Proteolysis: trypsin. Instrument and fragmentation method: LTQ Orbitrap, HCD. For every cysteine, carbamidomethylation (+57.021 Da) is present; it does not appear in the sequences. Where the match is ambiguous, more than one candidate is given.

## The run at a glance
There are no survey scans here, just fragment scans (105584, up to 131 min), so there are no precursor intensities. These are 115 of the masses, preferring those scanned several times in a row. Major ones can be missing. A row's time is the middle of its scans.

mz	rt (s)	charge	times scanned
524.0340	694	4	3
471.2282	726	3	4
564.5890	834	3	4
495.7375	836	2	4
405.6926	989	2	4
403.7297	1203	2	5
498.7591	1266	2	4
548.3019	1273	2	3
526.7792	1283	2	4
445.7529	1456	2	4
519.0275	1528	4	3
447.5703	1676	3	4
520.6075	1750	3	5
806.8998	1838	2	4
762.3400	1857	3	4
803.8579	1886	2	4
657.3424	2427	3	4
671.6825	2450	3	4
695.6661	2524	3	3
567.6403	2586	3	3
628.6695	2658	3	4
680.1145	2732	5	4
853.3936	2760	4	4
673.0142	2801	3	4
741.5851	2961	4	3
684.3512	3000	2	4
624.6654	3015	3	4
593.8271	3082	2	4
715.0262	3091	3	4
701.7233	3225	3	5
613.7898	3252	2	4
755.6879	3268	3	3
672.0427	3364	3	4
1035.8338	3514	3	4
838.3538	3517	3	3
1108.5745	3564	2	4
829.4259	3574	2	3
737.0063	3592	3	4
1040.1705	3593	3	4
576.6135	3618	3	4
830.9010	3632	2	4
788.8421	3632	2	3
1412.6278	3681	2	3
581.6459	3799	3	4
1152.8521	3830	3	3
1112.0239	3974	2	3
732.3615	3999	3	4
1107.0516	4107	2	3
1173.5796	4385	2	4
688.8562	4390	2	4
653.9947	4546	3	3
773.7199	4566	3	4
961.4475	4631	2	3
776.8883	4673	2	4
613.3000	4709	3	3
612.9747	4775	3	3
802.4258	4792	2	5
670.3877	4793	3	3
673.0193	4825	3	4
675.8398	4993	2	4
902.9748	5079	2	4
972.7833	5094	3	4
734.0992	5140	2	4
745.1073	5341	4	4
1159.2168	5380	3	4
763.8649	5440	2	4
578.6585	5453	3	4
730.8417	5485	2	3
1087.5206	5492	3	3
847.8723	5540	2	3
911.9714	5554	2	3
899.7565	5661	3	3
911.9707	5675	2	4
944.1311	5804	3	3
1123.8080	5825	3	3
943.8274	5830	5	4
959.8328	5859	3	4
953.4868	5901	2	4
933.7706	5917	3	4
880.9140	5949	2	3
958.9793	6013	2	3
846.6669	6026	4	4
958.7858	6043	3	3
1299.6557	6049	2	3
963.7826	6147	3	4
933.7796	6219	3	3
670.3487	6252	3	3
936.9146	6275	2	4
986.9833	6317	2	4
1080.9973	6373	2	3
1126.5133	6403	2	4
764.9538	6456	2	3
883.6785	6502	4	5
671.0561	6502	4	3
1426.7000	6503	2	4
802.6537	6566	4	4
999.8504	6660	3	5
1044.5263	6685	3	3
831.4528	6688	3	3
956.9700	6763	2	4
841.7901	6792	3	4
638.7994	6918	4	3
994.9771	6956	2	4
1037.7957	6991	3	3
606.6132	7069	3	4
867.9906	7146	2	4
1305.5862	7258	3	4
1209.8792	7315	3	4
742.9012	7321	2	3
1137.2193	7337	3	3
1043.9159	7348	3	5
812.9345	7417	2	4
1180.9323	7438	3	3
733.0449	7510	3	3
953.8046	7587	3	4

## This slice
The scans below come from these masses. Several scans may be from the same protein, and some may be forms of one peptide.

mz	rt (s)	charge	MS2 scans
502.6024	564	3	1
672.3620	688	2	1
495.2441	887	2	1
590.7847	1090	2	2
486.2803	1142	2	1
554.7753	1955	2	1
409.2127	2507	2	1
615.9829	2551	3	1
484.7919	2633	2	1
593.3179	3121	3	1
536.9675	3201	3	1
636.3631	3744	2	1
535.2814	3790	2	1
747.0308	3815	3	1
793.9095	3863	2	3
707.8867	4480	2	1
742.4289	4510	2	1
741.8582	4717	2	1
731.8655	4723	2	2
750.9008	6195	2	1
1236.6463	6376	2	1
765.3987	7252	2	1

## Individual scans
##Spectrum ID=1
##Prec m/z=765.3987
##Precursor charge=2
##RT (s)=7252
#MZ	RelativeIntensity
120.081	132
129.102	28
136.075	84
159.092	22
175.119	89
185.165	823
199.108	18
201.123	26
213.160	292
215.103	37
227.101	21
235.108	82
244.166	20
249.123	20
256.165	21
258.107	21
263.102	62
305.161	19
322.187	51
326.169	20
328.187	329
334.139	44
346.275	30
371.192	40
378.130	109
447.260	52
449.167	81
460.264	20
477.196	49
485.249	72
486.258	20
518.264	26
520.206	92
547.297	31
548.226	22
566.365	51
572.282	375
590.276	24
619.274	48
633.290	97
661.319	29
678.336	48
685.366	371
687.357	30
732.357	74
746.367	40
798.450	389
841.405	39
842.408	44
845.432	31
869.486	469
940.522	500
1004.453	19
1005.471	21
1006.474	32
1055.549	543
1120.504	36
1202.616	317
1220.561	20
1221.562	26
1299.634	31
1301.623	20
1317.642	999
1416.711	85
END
Interpretation: IVDFDAALISYFR - 90%
Labelled peaks: 175.119 is y1 | 322.187 is y2 | 485.249 is y3 | 572.282 is y4 | 685.366 is y5 | 798.450 is y6 | 869.486 is y7 | 940.522 is y8 | 1055.549 is y9 | 1202.616 is y10 | 1317.642 is y11 | 1416.711 is y12 | 213.160 is b2 | 328.187 is b3 | 590.276 is b5 | 661.319 is b6 | 732.357 is b7 | 845.432 is b8 | 305.161 is y2-17 | 1299.634 is y11-18 | 185.165 is a2 | 201.123 is internal IS | 215.103 is internal VD | 235.108 is internal DF-28 | 256.165 is internal AAL | 258.107 is internal DAA | 263.102 is internal DF | 334.139 is internal FDA | 371.192 is internal DAAL | 378.130 is internal DFD | 449.167 is internal DFDA | 477.196 is internal VDFD | 120.081 is Imm-F | 136.075 is Imm-Y

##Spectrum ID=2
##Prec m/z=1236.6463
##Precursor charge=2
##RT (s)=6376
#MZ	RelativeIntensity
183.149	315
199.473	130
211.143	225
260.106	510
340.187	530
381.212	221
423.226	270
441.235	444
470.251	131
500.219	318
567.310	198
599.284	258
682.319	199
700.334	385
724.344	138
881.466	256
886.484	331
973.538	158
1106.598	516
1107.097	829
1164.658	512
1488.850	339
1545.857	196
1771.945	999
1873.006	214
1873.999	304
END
Interpretation: VCPIETPEGPNIGLINSLSVYAK via the M+1 peak - 90%
Labelled peaks: 381.212 is y3 | 567.310 is y5 | 881.466 is y8 | 1164.658 is y11 | 1488.850 is y14 | 1545.857 is y15 | 1771.945 is y17 | 886.484 is y17^2 | 1873.006 is y18 | 1106.598 is y21^2 | 260.106 is b2 | 470.251 is b4 | 599.284 is b5 | 700.334 is b6 | 682.319 is b6-18 | 183.149 is internal PI-28 | 211.143 is internal PI | 340.187 is internal PIE | 441.235 is internal PIET | 500.219 is internal CPIE | 1107.097 is y21^2 isotope | 1873.999 is y18 isotope

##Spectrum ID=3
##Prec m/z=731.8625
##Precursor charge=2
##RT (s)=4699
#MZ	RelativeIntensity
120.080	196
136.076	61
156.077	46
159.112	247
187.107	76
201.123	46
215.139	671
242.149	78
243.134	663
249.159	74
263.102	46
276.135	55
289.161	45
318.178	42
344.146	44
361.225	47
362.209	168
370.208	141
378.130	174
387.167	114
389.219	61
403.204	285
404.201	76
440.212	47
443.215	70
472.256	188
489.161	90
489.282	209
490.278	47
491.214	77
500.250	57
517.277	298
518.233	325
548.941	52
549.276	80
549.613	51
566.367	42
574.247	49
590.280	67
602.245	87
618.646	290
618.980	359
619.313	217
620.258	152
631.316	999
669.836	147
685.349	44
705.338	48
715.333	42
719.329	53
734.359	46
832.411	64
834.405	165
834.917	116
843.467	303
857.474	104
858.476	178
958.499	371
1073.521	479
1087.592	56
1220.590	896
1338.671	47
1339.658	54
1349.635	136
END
Interpretation: IEFDDLVIDNGGR - 99%
Labelled peaks: 289.161 is y3 | 403.204 is y4 | 518.233 is y5 | 631.316 is y6 | 843.467 is y8 | 958.499 is y9 | 1073.521 is y10 | 1220.590 is y11 | 1349.635 is y12 | 243.134 is b2 | 620.258 is b5 | 832.411 is b7 | 602.245 is b5-18 | 715.333 is b6-18 | 215.139 is a2 | 362.209 is a3 | 263.102 is internal FD | 344.146 is internal DDL | 378.130 is internal FDD | 443.215 is internal DDLV | 491.214 is internal FDDL | 120.080 is Imm-F

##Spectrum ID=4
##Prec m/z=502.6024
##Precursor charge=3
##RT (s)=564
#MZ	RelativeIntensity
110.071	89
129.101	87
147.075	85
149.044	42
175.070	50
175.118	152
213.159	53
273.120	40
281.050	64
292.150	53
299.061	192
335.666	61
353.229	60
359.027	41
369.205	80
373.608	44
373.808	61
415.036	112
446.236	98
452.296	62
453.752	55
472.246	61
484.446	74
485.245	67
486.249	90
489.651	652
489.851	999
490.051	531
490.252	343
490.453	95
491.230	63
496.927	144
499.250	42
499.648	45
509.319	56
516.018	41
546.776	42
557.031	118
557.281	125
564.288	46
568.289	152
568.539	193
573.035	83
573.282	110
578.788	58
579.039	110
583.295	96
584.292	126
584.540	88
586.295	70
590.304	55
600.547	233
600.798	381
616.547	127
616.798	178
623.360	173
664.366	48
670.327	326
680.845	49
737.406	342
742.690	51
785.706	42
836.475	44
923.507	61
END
Interpretation: RPVVGNNVSHANNK - 99%
Labelled peaks: 446.236 is y4 | 583.295 is y5 | 292.150 is y5^2 | 670.327 is y6 | 335.666 is y6^2 | 499.250 is y9^2 | 353.229 is b3 | 452.296 is b4 | 509.319 is b5 | 623.360 is b6 | 737.406 is b7 | 369.205 is b7^2 | 836.475 is b8 | 923.507 is b9 | 129.101 is y1-18 | 568.289 is y11-18^2 | 496.927 is parent-17^3 | 110.071 is Imm-H

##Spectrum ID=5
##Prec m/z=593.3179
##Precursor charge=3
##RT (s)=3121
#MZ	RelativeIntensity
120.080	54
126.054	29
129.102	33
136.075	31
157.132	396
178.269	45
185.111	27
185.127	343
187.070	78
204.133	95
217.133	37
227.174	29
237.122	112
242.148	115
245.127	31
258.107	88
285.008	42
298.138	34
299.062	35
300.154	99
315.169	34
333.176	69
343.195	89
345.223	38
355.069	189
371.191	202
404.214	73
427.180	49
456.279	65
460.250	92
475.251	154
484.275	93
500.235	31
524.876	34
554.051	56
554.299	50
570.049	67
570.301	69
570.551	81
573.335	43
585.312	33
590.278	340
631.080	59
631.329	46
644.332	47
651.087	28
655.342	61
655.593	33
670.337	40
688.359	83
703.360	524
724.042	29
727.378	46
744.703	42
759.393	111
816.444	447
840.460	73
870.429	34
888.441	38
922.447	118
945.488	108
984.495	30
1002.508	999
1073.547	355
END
Interpretation: TM[+15.9949]ALRLAGELLDAAEGK via the M+3 peak - 99%
Labelled peaks: 204.133 is y2 | 333.176 is y3 | 404.214 is y4 | 475.251 is y5 | 590.278 is y6 | 703.360 is y7 | 816.444 is y8 | 945.488 is y9 | 1002.508 is y10 | 1073.547 is y11 | 129.102 is y1-18 | 315.169 is y3-18 | 984.495 is y10-18 | 157.132 is internal AL-28 | 185.127 is internal AL | 187.070 is internal GE | 227.174 is internal LL | 242.148 is internal LAG | 258.107 is internal AGE | 300.154 is internal GEL | 371.191 is internal LAGE

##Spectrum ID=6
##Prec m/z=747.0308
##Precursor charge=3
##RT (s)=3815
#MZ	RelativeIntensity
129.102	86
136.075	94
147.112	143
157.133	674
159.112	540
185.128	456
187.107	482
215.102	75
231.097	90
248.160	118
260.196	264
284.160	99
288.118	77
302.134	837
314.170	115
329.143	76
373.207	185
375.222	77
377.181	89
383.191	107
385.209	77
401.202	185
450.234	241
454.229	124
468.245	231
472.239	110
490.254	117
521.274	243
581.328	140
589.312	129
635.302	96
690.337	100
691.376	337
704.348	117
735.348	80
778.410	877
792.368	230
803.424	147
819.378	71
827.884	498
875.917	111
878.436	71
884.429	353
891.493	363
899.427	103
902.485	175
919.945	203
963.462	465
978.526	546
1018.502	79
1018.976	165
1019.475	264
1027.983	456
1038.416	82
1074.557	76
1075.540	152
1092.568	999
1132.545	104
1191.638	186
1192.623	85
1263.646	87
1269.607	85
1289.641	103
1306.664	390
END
Interpretation: ALESAIANAEHNNSLDVDDLK - 99%
Labelled peaks: 147.112 is y1 | 260.196 is y2 | 375.222 is y3 | 490.254 is y4 | 589.312 is y5 | 704.348 is y6 | 1018.502 is y9 | 1132.545 is y10 | 1269.607 is y11 | 635.302 is y11^2 | 735.348 is y13^2 | 792.368 is y14^2 | 827.884 is y15^2 | 884.429 is y16^2 | 919.945 is y17^2 | 963.462 is y18^2 | 1027.983 is y19^2 | 185.128 is b2 | 314.170 is b3 | 401.202 is b4 | 472.239 is b5 | 129.102 is y1-18 | 819.378 is y15-17^2 | 875.917 is y16-17^2 | 1018.976 is y19-18^2 | 1019.475 is y19-17^2 | 383.191 is b4-18 | 454.229 is b5-18 | 157.133 is a2 | 373.207 is a4 | 187.107 is internal DV-28 | 215.102 is internal DV | 288.118 is internal ESA

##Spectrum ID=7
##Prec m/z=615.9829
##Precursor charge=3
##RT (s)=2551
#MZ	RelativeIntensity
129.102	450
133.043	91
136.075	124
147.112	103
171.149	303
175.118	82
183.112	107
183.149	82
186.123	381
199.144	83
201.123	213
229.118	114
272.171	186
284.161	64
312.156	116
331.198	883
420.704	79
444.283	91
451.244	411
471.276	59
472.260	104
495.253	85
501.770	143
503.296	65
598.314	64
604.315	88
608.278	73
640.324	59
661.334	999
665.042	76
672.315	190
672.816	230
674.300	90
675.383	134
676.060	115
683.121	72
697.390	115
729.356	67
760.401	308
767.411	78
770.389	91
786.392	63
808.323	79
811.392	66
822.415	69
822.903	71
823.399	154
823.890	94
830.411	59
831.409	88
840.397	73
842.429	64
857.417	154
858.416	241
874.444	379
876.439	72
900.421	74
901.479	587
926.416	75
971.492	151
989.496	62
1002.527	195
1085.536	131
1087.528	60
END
Interpretation: GKPSLGGTCLNVGCIPSK via the M+1 peak - 99%
Labelled peaks: 147.112 is y1 | 331.198 is y3 | 444.283 is y4 | 604.315 is y5 | 661.334 is y6 | 760.401 is y7 | 874.444 is y8 | 830.411 is y16^2 | 186.123 is b2 | 858.416 is b9 | 971.492 is b10 | 1085.536 is b11 | 129.102 is y1-18 | 857.417 is y8-17 | 672.816 is y13-18^2 | 729.356 is y14-18^2 | 840.397 is b9-18 | 420.704 is b9-18^2 | 183.112 is internal SL-18 | 201.123 is internal SL | 133.043 is Imm-C(cam)

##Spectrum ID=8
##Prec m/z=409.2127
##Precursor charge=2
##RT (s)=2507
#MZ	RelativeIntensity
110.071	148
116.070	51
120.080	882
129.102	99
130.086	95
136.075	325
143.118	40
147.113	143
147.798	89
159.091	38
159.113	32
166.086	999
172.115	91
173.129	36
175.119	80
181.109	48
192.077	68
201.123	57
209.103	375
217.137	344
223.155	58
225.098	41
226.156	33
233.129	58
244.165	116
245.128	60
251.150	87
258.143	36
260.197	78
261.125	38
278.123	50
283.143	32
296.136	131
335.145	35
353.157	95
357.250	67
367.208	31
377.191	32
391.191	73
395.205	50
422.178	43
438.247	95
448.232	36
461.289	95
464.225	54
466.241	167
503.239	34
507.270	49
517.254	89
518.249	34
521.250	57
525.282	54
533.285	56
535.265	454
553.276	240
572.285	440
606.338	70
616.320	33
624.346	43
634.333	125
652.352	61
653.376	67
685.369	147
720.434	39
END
Interpretation: AHSGLSVF - 99%
Labelled peaks: 166.086 is y1 | 209.103 is b2 | 296.136 is b3 | 353.157 is b4 | 466.241 is b5 | 553.276 is b6 | 278.123 is b3-18 | 335.145 is b4-18 | 448.232 is b5-18 | 535.265 is b6-18 | 634.333 is b7-18 | 181.109 is a2 | 438.247 is a5 | 173.129 is internal LS-28 | 201.123 is internal LS | 225.098 is internal HS | 258.143 is internal SGL | 395.205 is internal HSGL | 110.071 is Imm-H | 120.080 is Imm-F

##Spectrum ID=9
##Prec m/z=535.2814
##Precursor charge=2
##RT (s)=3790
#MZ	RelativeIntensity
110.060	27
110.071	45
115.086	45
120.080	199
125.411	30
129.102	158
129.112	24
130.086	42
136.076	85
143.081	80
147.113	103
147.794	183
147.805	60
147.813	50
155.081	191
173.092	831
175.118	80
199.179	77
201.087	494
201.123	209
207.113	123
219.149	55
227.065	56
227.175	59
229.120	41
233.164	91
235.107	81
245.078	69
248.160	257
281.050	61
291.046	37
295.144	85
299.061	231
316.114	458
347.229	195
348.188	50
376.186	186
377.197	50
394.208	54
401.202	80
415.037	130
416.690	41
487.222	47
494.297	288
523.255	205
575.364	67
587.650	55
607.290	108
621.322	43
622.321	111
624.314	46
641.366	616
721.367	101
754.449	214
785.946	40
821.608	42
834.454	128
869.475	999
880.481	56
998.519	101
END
Interpretation: AEDIFFVTK - 99%
Labelled peaks: 147.113 is y1 | 248.160 is y2 | 347.229 is y3 | 494.297 is y4 | 641.366 is y5 | 754.449 is y6 | 869.475 is y7 | 998.519 is y8 | 201.087 is b2 | 316.114 is b3 | 129.102 is y1-18 | 130.086 is y1-17 | 173.092 is a2 | 201.123 is internal VT | 227.065 is internal ED-18 | 229.120 is internal DI | 245.078 is internal ED | 295.144 is internal FF | 376.186 is internal DIF | 523.255 is internal DIFF | 120.080 is Imm-F

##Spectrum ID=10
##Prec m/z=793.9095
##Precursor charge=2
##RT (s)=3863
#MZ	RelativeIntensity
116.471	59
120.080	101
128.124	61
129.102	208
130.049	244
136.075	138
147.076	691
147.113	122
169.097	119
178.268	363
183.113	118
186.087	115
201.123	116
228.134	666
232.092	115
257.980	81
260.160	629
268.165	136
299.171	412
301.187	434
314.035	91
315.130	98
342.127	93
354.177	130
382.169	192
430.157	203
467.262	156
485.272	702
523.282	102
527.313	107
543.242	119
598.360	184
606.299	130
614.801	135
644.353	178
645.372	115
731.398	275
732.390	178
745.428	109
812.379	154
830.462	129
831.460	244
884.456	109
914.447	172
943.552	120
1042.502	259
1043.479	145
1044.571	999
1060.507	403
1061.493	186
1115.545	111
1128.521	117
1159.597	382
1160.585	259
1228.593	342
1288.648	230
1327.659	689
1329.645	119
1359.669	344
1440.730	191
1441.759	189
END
Interpretation: INAEDPTTFLPSPGK - 99%
Labelled peaks: 147.113 is y1 | 301.187 is y3 | 485.272 is y5 | 598.360 is y6 | 745.428 is y7 | 1044.571 is y10 | 1159.597 is y11 | 1288.648 is y12 | 1359.669 is y13 | 228.134 is b2 | 299.171 is b3 | 543.242 is b5 | 129.102 is y1-18 | 467.262 is y5-18 | 315.130 is internal NAE | 342.127 is internal EDP | 430.157 is internal NAED | 120.080 is Imm-F

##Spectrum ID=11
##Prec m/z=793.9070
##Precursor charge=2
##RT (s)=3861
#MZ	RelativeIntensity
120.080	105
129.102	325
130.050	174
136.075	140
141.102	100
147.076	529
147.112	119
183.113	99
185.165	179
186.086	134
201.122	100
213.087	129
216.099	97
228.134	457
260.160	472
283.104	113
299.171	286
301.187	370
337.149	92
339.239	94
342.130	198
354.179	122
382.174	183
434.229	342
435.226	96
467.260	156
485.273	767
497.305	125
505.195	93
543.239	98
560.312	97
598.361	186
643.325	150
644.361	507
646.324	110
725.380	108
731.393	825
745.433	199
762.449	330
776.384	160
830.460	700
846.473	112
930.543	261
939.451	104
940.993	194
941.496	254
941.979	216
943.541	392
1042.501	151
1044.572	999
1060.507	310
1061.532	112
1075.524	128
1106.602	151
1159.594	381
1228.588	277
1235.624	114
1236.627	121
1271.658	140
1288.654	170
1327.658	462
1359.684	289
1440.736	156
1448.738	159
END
Same precursor as scan 10 and at about the same time. Shared peaks include scan 10's y3, y5, y6, y7, y10, y11, y12 and y13.
Interpretation: INAEDPTTFLPSPGK - 99%
Labelled peaks: 147.112 is y1 | 301.187 is y3 | 485.273 is y5 | 598.361 is y6 | 745.433 is y7 | 846.473 is y8 | 1044.572 is y10 | 1159.594 is y11 | 1288.654 is y12 | 1359.684 is y13 | 228.134 is b2 | 299.171 is b3 | 543.239 is b5 | 129.102 is y1-18 | 467.260 is y5-18 | 342.130 is internal EDP | 560.312 is internal PTTFL | 120.080 is Imm-F
Another precursor seems to contribute: ASKPLPPAPAPDEYLVSPITGEK (3+), giving 644.361 is y6 | 731.393 is y7 | 762.449 is b8 | 830.460 is y8 | 930.543 is b10 | 943.541 is y9 | 1106.602 is y10 | 1271.658 is b13

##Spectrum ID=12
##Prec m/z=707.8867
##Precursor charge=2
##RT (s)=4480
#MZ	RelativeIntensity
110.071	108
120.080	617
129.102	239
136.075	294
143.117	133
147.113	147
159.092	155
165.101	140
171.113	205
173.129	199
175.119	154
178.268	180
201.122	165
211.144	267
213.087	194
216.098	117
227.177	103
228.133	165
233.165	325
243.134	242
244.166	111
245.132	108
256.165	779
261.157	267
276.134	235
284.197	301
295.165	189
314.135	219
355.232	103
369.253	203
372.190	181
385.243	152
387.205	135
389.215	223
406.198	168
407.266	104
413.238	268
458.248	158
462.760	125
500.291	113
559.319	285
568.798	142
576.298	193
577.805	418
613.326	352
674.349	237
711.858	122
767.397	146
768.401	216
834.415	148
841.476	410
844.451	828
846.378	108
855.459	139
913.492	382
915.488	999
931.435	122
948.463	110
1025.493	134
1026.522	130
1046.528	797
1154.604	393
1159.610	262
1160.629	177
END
Interpretation: AALLMAGIDGIQNK - 99%
Labelled peaks: 147.113 is y1 | 261.157 is y2 | 389.215 is y3 | 559.319 is y5 | 674.349 is y6 | 844.451 is y8 | 915.488 is y9 | 458.248 is y9^2 | 1046.528 is y10 | 1159.610 is y11 | 256.165 is b3 | 369.253 is b4 | 500.291 is b5 | 129.102 is y1-18 | 372.190 is y3-17 | 143.117 is internal GI-28 | 171.113 is internal GI | 227.177 is internal LL | 245.132 is internal LM

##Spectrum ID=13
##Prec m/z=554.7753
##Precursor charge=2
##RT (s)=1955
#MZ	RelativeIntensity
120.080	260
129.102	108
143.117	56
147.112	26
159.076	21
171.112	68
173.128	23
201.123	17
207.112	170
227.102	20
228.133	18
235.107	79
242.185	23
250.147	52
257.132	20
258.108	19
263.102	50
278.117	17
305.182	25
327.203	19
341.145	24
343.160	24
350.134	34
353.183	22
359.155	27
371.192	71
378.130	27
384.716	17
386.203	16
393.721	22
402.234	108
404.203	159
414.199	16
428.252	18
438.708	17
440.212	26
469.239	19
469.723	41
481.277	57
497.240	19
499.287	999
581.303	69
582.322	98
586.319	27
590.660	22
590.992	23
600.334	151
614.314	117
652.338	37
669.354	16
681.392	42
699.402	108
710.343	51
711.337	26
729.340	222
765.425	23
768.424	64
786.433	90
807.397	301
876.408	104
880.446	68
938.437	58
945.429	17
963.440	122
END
Interpretation: AVMPESTFAR - 90%
Labelled peaks: 581.303 is y5 | 710.343 is y6 | 807.397 is y7 | 404.203 is y7^2 | 938.437 is y8 | 469.723 is y8^2 | 171.112 is b2 | 143.117 is a2 | 120.080 is Imm-F
Another precursor seems to contribute: LKGEATVSFDDPPSAK (3+), giving 147.112 is y1 | 242.185 is b2 | 305.182 is y3 | 402.234 is y4 | 428.252 is b4 | 499.287 is b5 | 600.334 is b6 | 614.314 is y6 | 699.402 is b7 | 729.340 is y7 | 786.433 is b8 | 876.408 is y8 | 963.440 is y9

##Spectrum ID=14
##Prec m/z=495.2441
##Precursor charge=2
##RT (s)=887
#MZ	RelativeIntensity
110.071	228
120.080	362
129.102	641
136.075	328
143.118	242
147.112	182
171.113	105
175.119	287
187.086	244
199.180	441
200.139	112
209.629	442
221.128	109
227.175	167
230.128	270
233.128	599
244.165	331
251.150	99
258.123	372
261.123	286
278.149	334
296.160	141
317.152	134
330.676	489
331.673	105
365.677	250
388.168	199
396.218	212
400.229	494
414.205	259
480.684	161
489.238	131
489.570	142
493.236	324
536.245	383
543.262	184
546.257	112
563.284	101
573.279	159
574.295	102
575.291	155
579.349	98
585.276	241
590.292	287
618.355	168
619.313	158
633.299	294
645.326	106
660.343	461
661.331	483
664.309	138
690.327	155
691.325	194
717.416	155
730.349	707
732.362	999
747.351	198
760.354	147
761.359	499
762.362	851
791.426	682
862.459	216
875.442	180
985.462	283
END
Interpretation: AWAATQEGR - 99%
Labelled peaks: 175.119 is y1 | 489.238 is y4 | 590.292 is y5 | 661.331 is y6 | 732.362 is y7 | 258.123 is b2 | 230.128 is a2

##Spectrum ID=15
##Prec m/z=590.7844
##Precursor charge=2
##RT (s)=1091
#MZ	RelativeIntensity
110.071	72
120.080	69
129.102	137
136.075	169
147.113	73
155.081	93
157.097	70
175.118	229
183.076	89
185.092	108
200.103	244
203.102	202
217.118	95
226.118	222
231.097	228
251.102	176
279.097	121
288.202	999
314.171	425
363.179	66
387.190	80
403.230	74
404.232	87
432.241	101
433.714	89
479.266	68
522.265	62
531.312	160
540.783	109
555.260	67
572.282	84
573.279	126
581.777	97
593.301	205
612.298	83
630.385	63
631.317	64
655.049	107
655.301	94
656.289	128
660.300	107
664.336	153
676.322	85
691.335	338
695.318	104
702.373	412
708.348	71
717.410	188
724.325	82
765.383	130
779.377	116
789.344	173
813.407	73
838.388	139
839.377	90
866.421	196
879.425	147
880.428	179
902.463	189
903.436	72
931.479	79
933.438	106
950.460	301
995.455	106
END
Interpretation: TEANTAAFEAR - 99%
Labelled peaks: 175.118 is y1 | 522.265 is y4 | 593.301 is y5 | 664.336 is y6 | 765.383 is y7 | 879.425 is y8 | 950.460 is y9 | 231.097 is b2 | 933.438 is y9-17 | 789.344 is b8-17 | 203.102 is a2 | 581.777 is parent-18^2 | 120.080 is Imm-F

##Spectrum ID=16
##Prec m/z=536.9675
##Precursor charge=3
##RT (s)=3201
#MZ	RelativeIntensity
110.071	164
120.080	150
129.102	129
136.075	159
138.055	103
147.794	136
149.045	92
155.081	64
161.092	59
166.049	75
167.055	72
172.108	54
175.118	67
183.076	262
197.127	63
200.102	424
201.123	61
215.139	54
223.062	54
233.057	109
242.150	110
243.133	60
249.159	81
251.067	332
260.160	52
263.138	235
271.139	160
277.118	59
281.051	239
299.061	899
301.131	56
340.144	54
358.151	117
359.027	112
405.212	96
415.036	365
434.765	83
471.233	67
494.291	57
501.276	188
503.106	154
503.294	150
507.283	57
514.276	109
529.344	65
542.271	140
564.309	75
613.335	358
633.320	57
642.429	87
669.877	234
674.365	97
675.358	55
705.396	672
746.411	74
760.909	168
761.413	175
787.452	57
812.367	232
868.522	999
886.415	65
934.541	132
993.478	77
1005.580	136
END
Interpretation: AQAIGYHPEIILAGR - 99%
Labelled peaks: 175.118 is y1 | 529.344 is y5 | 642.429 is y6 | 868.522 is y8 | 434.765 is y8^2 | 1005.580 is y9 | 503.294 is y9^2 | 613.335 is y11^2 | 669.877 is y12^2 | 705.396 is y13^2 | 200.102 is b2 | 271.139 is b3 | 494.291 is y9-18^2 | 760.909 is y14-17^2 | 183.076 is b2-17 | 172.108 is a2 | 215.139 is internal EI-28 | 242.150 is internal AIG | 243.133 is internal EI | 301.131 is internal YH | 358.151 is internal GYH | 405.212 is internal AIGY | 471.233 is internal IGYH | 110.071 is Imm-H | 136.075 is Imm-Y | 761.413 is y14-17^2 isotope

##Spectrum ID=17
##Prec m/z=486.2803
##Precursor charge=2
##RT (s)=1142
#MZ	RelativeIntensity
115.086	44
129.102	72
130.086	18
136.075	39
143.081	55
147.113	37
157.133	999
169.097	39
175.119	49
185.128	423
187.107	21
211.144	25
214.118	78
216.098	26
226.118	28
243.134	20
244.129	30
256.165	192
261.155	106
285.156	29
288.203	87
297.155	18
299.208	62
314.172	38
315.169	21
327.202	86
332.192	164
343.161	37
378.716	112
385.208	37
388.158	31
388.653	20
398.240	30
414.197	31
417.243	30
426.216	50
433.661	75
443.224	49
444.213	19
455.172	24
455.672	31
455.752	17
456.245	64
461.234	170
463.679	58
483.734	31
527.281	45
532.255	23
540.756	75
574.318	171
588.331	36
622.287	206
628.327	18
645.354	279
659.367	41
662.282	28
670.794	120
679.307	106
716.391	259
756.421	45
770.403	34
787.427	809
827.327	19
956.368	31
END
Interpretation: AIAAAIEANK - 99%
Labelled peaks: 147.113 is y1 | 261.155 is y2 | 332.192 is y3 | 461.234 is y4 | 574.318 is y5 | 645.354 is y6 | 716.391 is y7 | 787.427 is y8 | 185.128 is b2 | 256.165 is b3 | 327.202 is b4 | 398.240 is b5 | 129.102 is y1-18 | 130.086 is y1-17 | 244.129 is y2-17 | 315.169 is y3-17 | 443.224 is y4-18 | 444.213 is y4-17 | 628.327 is y6-17 | 314.172 is y6-18^2 | 770.403 is y8-17 | 157.133 is a2 | 299.208 is a4 | 115.086 is internal AA-28 | 143.081 is internal AA | 214.118 is internal AAA | 243.134 is internal IE | 385.208 is internal AAIE

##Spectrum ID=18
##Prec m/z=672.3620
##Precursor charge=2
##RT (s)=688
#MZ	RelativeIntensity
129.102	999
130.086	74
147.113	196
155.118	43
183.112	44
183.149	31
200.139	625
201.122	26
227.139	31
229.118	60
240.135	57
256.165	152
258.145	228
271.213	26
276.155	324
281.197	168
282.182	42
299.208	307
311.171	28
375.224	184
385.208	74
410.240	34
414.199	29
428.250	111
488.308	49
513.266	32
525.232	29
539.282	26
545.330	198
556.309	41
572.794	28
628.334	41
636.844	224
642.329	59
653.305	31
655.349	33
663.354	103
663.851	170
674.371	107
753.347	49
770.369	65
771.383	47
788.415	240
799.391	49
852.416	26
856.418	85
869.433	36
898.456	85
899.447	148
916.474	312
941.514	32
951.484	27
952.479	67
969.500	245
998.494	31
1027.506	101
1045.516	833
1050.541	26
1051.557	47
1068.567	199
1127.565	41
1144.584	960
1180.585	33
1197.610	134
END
Interpretation: AKVEQNEGLVEK - 99%
Labelled peaks: 147.113 is y1 | 276.155 is y2 | 375.224 is y3 | 488.308 is y4 | 545.330 is y5 | 674.371 is y6 | 788.415 is y7 | 916.474 is y8 | 1045.516 is y9 | 1144.584 is y10 | 572.794 is y10^2 | 636.844 is y11^2 | 200.139 is b2 | 299.208 is b3 | 428.250 is b4 | 556.309 is b5 | 799.391 is b7 | 856.418 is b8 | 969.500 is b9 | 1068.567 is b10 | 1197.610 is b11 | 129.102 is y1-18 | 130.086 is y1-17 | 258.145 is y2-18 | 771.383 is y7-17 | 898.456 is y8-18 | 899.447 is y8-17 | 1027.506 is y9-18 | 1127.565 is y10-17 | 628.334 is y11-17^2 | 183.112 is b2-17 | 281.197 is b3-18 | 282.182 is b3-17 | 410.240 is b4-18 | 539.282 is b5-17 | 951.484 is b9-18 | 952.479 is b9-17 | 1180.585 is b11-17 | 271.213 is a3 | 663.354 is parent-18^2 | 663.851 is parent-17^2 | 201.122 is internal VE-28 | 229.118 is internal VE | 414.199 is internal NEGL

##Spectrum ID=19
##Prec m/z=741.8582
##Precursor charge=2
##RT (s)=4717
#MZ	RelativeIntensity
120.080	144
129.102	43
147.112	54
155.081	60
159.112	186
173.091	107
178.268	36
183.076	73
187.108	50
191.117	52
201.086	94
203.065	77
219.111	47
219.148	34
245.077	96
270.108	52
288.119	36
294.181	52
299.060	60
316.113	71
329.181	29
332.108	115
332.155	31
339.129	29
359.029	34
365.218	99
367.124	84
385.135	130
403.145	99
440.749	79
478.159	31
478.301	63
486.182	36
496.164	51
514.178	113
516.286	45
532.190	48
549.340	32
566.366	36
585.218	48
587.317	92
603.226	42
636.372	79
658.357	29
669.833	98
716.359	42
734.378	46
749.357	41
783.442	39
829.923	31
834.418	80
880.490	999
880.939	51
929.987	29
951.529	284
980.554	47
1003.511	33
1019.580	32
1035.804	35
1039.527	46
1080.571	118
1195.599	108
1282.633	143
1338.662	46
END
Interpretation: EASDEAPFSALAFK - 99%
Labelled peaks: 147.112 is y1 | 294.181 is y2 | 365.218 is y3 | 478.301 is y4 | 549.340 is y5 | 636.372 is y6 | 783.442 is y7 | 880.490 is y8 | 440.749 is y8^2 | 951.529 is y9 | 1080.571 is y10 | 1195.599 is y11 | 1282.633 is y12 | 201.086 is b2 | 288.119 is b3 | 403.145 is b4 | 532.190 is b5 | 603.226 is b6 | 129.102 is y1-18 | 183.076 is b2-18 | 270.108 is b3-18 | 385.135 is b4-18 | 514.178 is b5-18 | 585.218 is b6-18 | 173.091 is a2 | 191.117 is internal AF-28 | 203.065 is internal SD | 219.111 is internal AF | 245.077 is internal DE | 316.113 is internal DEA | 332.108 is internal SDE | 587.317 is internal PFSALA | 120.080 is Imm-F

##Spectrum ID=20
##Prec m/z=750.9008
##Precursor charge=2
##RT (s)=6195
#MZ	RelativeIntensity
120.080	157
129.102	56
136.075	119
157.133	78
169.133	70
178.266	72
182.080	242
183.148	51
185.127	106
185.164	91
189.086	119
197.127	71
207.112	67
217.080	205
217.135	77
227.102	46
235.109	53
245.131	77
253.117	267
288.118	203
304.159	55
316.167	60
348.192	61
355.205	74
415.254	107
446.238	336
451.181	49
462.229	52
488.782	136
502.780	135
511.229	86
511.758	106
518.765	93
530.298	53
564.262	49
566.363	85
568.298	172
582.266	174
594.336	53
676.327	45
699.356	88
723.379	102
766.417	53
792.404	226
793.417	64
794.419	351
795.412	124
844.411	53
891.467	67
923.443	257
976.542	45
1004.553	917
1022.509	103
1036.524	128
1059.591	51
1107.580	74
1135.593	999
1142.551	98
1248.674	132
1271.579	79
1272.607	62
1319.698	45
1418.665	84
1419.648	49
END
Interpretation: LVPHFEAPIMLAY - 99%
Labelled peaks: 182.080 is y1 | 253.117 is y2 | 594.336 is b5 | 723.379 is b6 | 794.419 is b7 | 891.467 is b8 | 446.238 is b8^2 | 1004.553 is b9 | 502.780 is b9^2 | 1135.593 is b10 | 568.298 is b10^2 | 1248.674 is b11 | 1319.698 is b12 | 235.109 is y2-18 | 348.192 is y3-18 | 185.164 is a2 | 766.417 is a7 | 157.133 is internal LA-28 | 169.133 is internal VP-28 | 185.127 is internal LA | 197.127 is internal VP | 217.135 is internal IM-28 | 245.131 is internal IM | 316.167 is internal MLA | 511.229 is internal PHFE | 582.266 is internal PHFEA | 120.080 is Imm-F | 136.075 is Imm-Y

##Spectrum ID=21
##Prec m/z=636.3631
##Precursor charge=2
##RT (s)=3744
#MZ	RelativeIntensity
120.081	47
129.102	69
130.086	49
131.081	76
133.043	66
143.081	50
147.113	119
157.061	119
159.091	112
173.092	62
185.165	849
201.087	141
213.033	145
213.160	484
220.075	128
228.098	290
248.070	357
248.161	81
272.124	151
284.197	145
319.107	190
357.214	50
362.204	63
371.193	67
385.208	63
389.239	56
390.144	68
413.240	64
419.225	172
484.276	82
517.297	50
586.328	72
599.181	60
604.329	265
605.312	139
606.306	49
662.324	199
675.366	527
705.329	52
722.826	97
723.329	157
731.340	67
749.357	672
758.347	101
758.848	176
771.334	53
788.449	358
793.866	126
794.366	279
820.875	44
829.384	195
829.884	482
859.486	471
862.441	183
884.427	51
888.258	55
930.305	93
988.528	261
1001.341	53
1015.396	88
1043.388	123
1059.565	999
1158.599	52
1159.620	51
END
Interpretation: LVAEAIASQLEK - 99%
Labelled peaks: 147.113 is y1 | 389.239 is y3 | 517.297 is y4 | 604.329 is y5 | 675.366 is y6 | 788.449 is y7 | 859.486 is y8 | 988.528 is y9 | 1059.565 is y10 | 213.160 is b2 | 284.197 is b3 | 413.240 is b4 | 484.276 is b5 | 129.102 is y1-18 | 130.086 is y1-17 | 185.165 is a2 | 173.092 is internal AE-28 | 201.087 is internal AE | 272.124 is internal AEA | 371.193 is internal QLE | 385.208 is internal AEAI

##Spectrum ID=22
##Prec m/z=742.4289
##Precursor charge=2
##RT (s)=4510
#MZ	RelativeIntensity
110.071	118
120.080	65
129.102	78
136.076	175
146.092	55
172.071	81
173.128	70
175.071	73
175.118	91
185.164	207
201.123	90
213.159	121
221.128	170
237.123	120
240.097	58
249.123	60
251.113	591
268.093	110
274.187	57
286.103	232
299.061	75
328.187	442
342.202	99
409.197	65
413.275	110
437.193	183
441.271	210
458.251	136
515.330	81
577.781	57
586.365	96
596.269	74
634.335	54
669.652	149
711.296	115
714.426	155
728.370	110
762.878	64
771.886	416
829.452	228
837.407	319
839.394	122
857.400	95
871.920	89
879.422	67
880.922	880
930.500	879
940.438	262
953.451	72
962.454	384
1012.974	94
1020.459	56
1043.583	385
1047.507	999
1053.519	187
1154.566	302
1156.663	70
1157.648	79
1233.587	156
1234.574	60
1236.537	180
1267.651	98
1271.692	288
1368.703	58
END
Interpretation: IVDLLTDQAAAVVR - 99%
Labelled peaks: 175.118 is y1 | 274.187 is y2 | 515.330 is y5 | 586.365 is y6 | 714.426 is y7 | 829.452 is y8 | 930.500 is y9 | 1043.583 is y10 | 1156.663 is y11 | 1271.692 is y12 | 213.159 is b2 | 328.187 is b3 | 441.271 is b4 | 185.164 is a2 | 413.275 is a4 | 342.202 is internal DLL

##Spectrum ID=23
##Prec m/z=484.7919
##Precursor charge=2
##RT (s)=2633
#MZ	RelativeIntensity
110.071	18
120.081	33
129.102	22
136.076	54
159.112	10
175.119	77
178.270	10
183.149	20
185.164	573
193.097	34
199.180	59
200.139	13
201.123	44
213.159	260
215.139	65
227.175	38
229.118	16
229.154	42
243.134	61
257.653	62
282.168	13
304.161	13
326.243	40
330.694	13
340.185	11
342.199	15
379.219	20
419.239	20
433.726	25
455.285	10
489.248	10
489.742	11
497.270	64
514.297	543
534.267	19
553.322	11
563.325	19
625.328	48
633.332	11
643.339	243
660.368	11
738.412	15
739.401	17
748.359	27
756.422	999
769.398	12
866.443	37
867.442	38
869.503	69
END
Interpretation: VILEPLER - 99%
Labelled peaks: 175.119 is y1 | 304.161 is y2 | 514.297 is y4 | 257.653 is y4^2 | 643.339 is y5 | 756.422 is y6 | 869.503 is y7 | 213.159 is b2 | 326.243 is b3 | 455.285 is b4 | 497.270 is y4-17 | 625.328 is y5-18 | 738.412 is y6-18 | 739.401 is y6-17 | 185.164 is a2 | 199.180 is internal IL-28 | 215.139 is internal LE-28 | 227.175 is internal IL | 243.134 is internal LE | 340.185 is internal LEP
Another precursor seems to contribute: GYDVDFPR (2+), giving 419.239 is y3 | 534.267 is y4 | 633.332 is y5 | 748.359 is y6

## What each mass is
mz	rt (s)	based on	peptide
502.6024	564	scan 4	RPVVGNNVSHANNK
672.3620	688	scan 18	AKVEQNEGLVEK
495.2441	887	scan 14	AWAATQEGR
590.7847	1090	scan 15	TEANTAAFEAR
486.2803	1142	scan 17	AIAAAIEANK
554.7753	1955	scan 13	AVMPESTFAR
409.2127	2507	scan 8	AHSGLSVF
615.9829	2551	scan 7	GKPSLGGTCLNVGCIPSK via the M+1 peak
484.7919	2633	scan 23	VILEPLER
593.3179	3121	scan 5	TM[+15.9949]ALRLAGELLDAAEGK via the M+3 peak
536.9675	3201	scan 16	AQAIGYHPEIILAGR
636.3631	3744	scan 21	LVAEAIASQLEK
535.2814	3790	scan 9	AEDIFFVTK
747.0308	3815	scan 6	ALESAIANAEHNNSLDVDDLK
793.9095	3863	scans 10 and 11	INAEDPTTFLPSPGK
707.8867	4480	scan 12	AALLMAGIDGIQNK
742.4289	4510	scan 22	IVDLLTDQAAAVVR
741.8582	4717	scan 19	EASDEAPFSALAFK
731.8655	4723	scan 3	IEFDDLVIDNGGR
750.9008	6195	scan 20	LVPHFEAPIMLAY
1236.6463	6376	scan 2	VCPIETPEGPNIGLINSLSVYAK via the M+1 peak
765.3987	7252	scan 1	IVDFDAALISYFR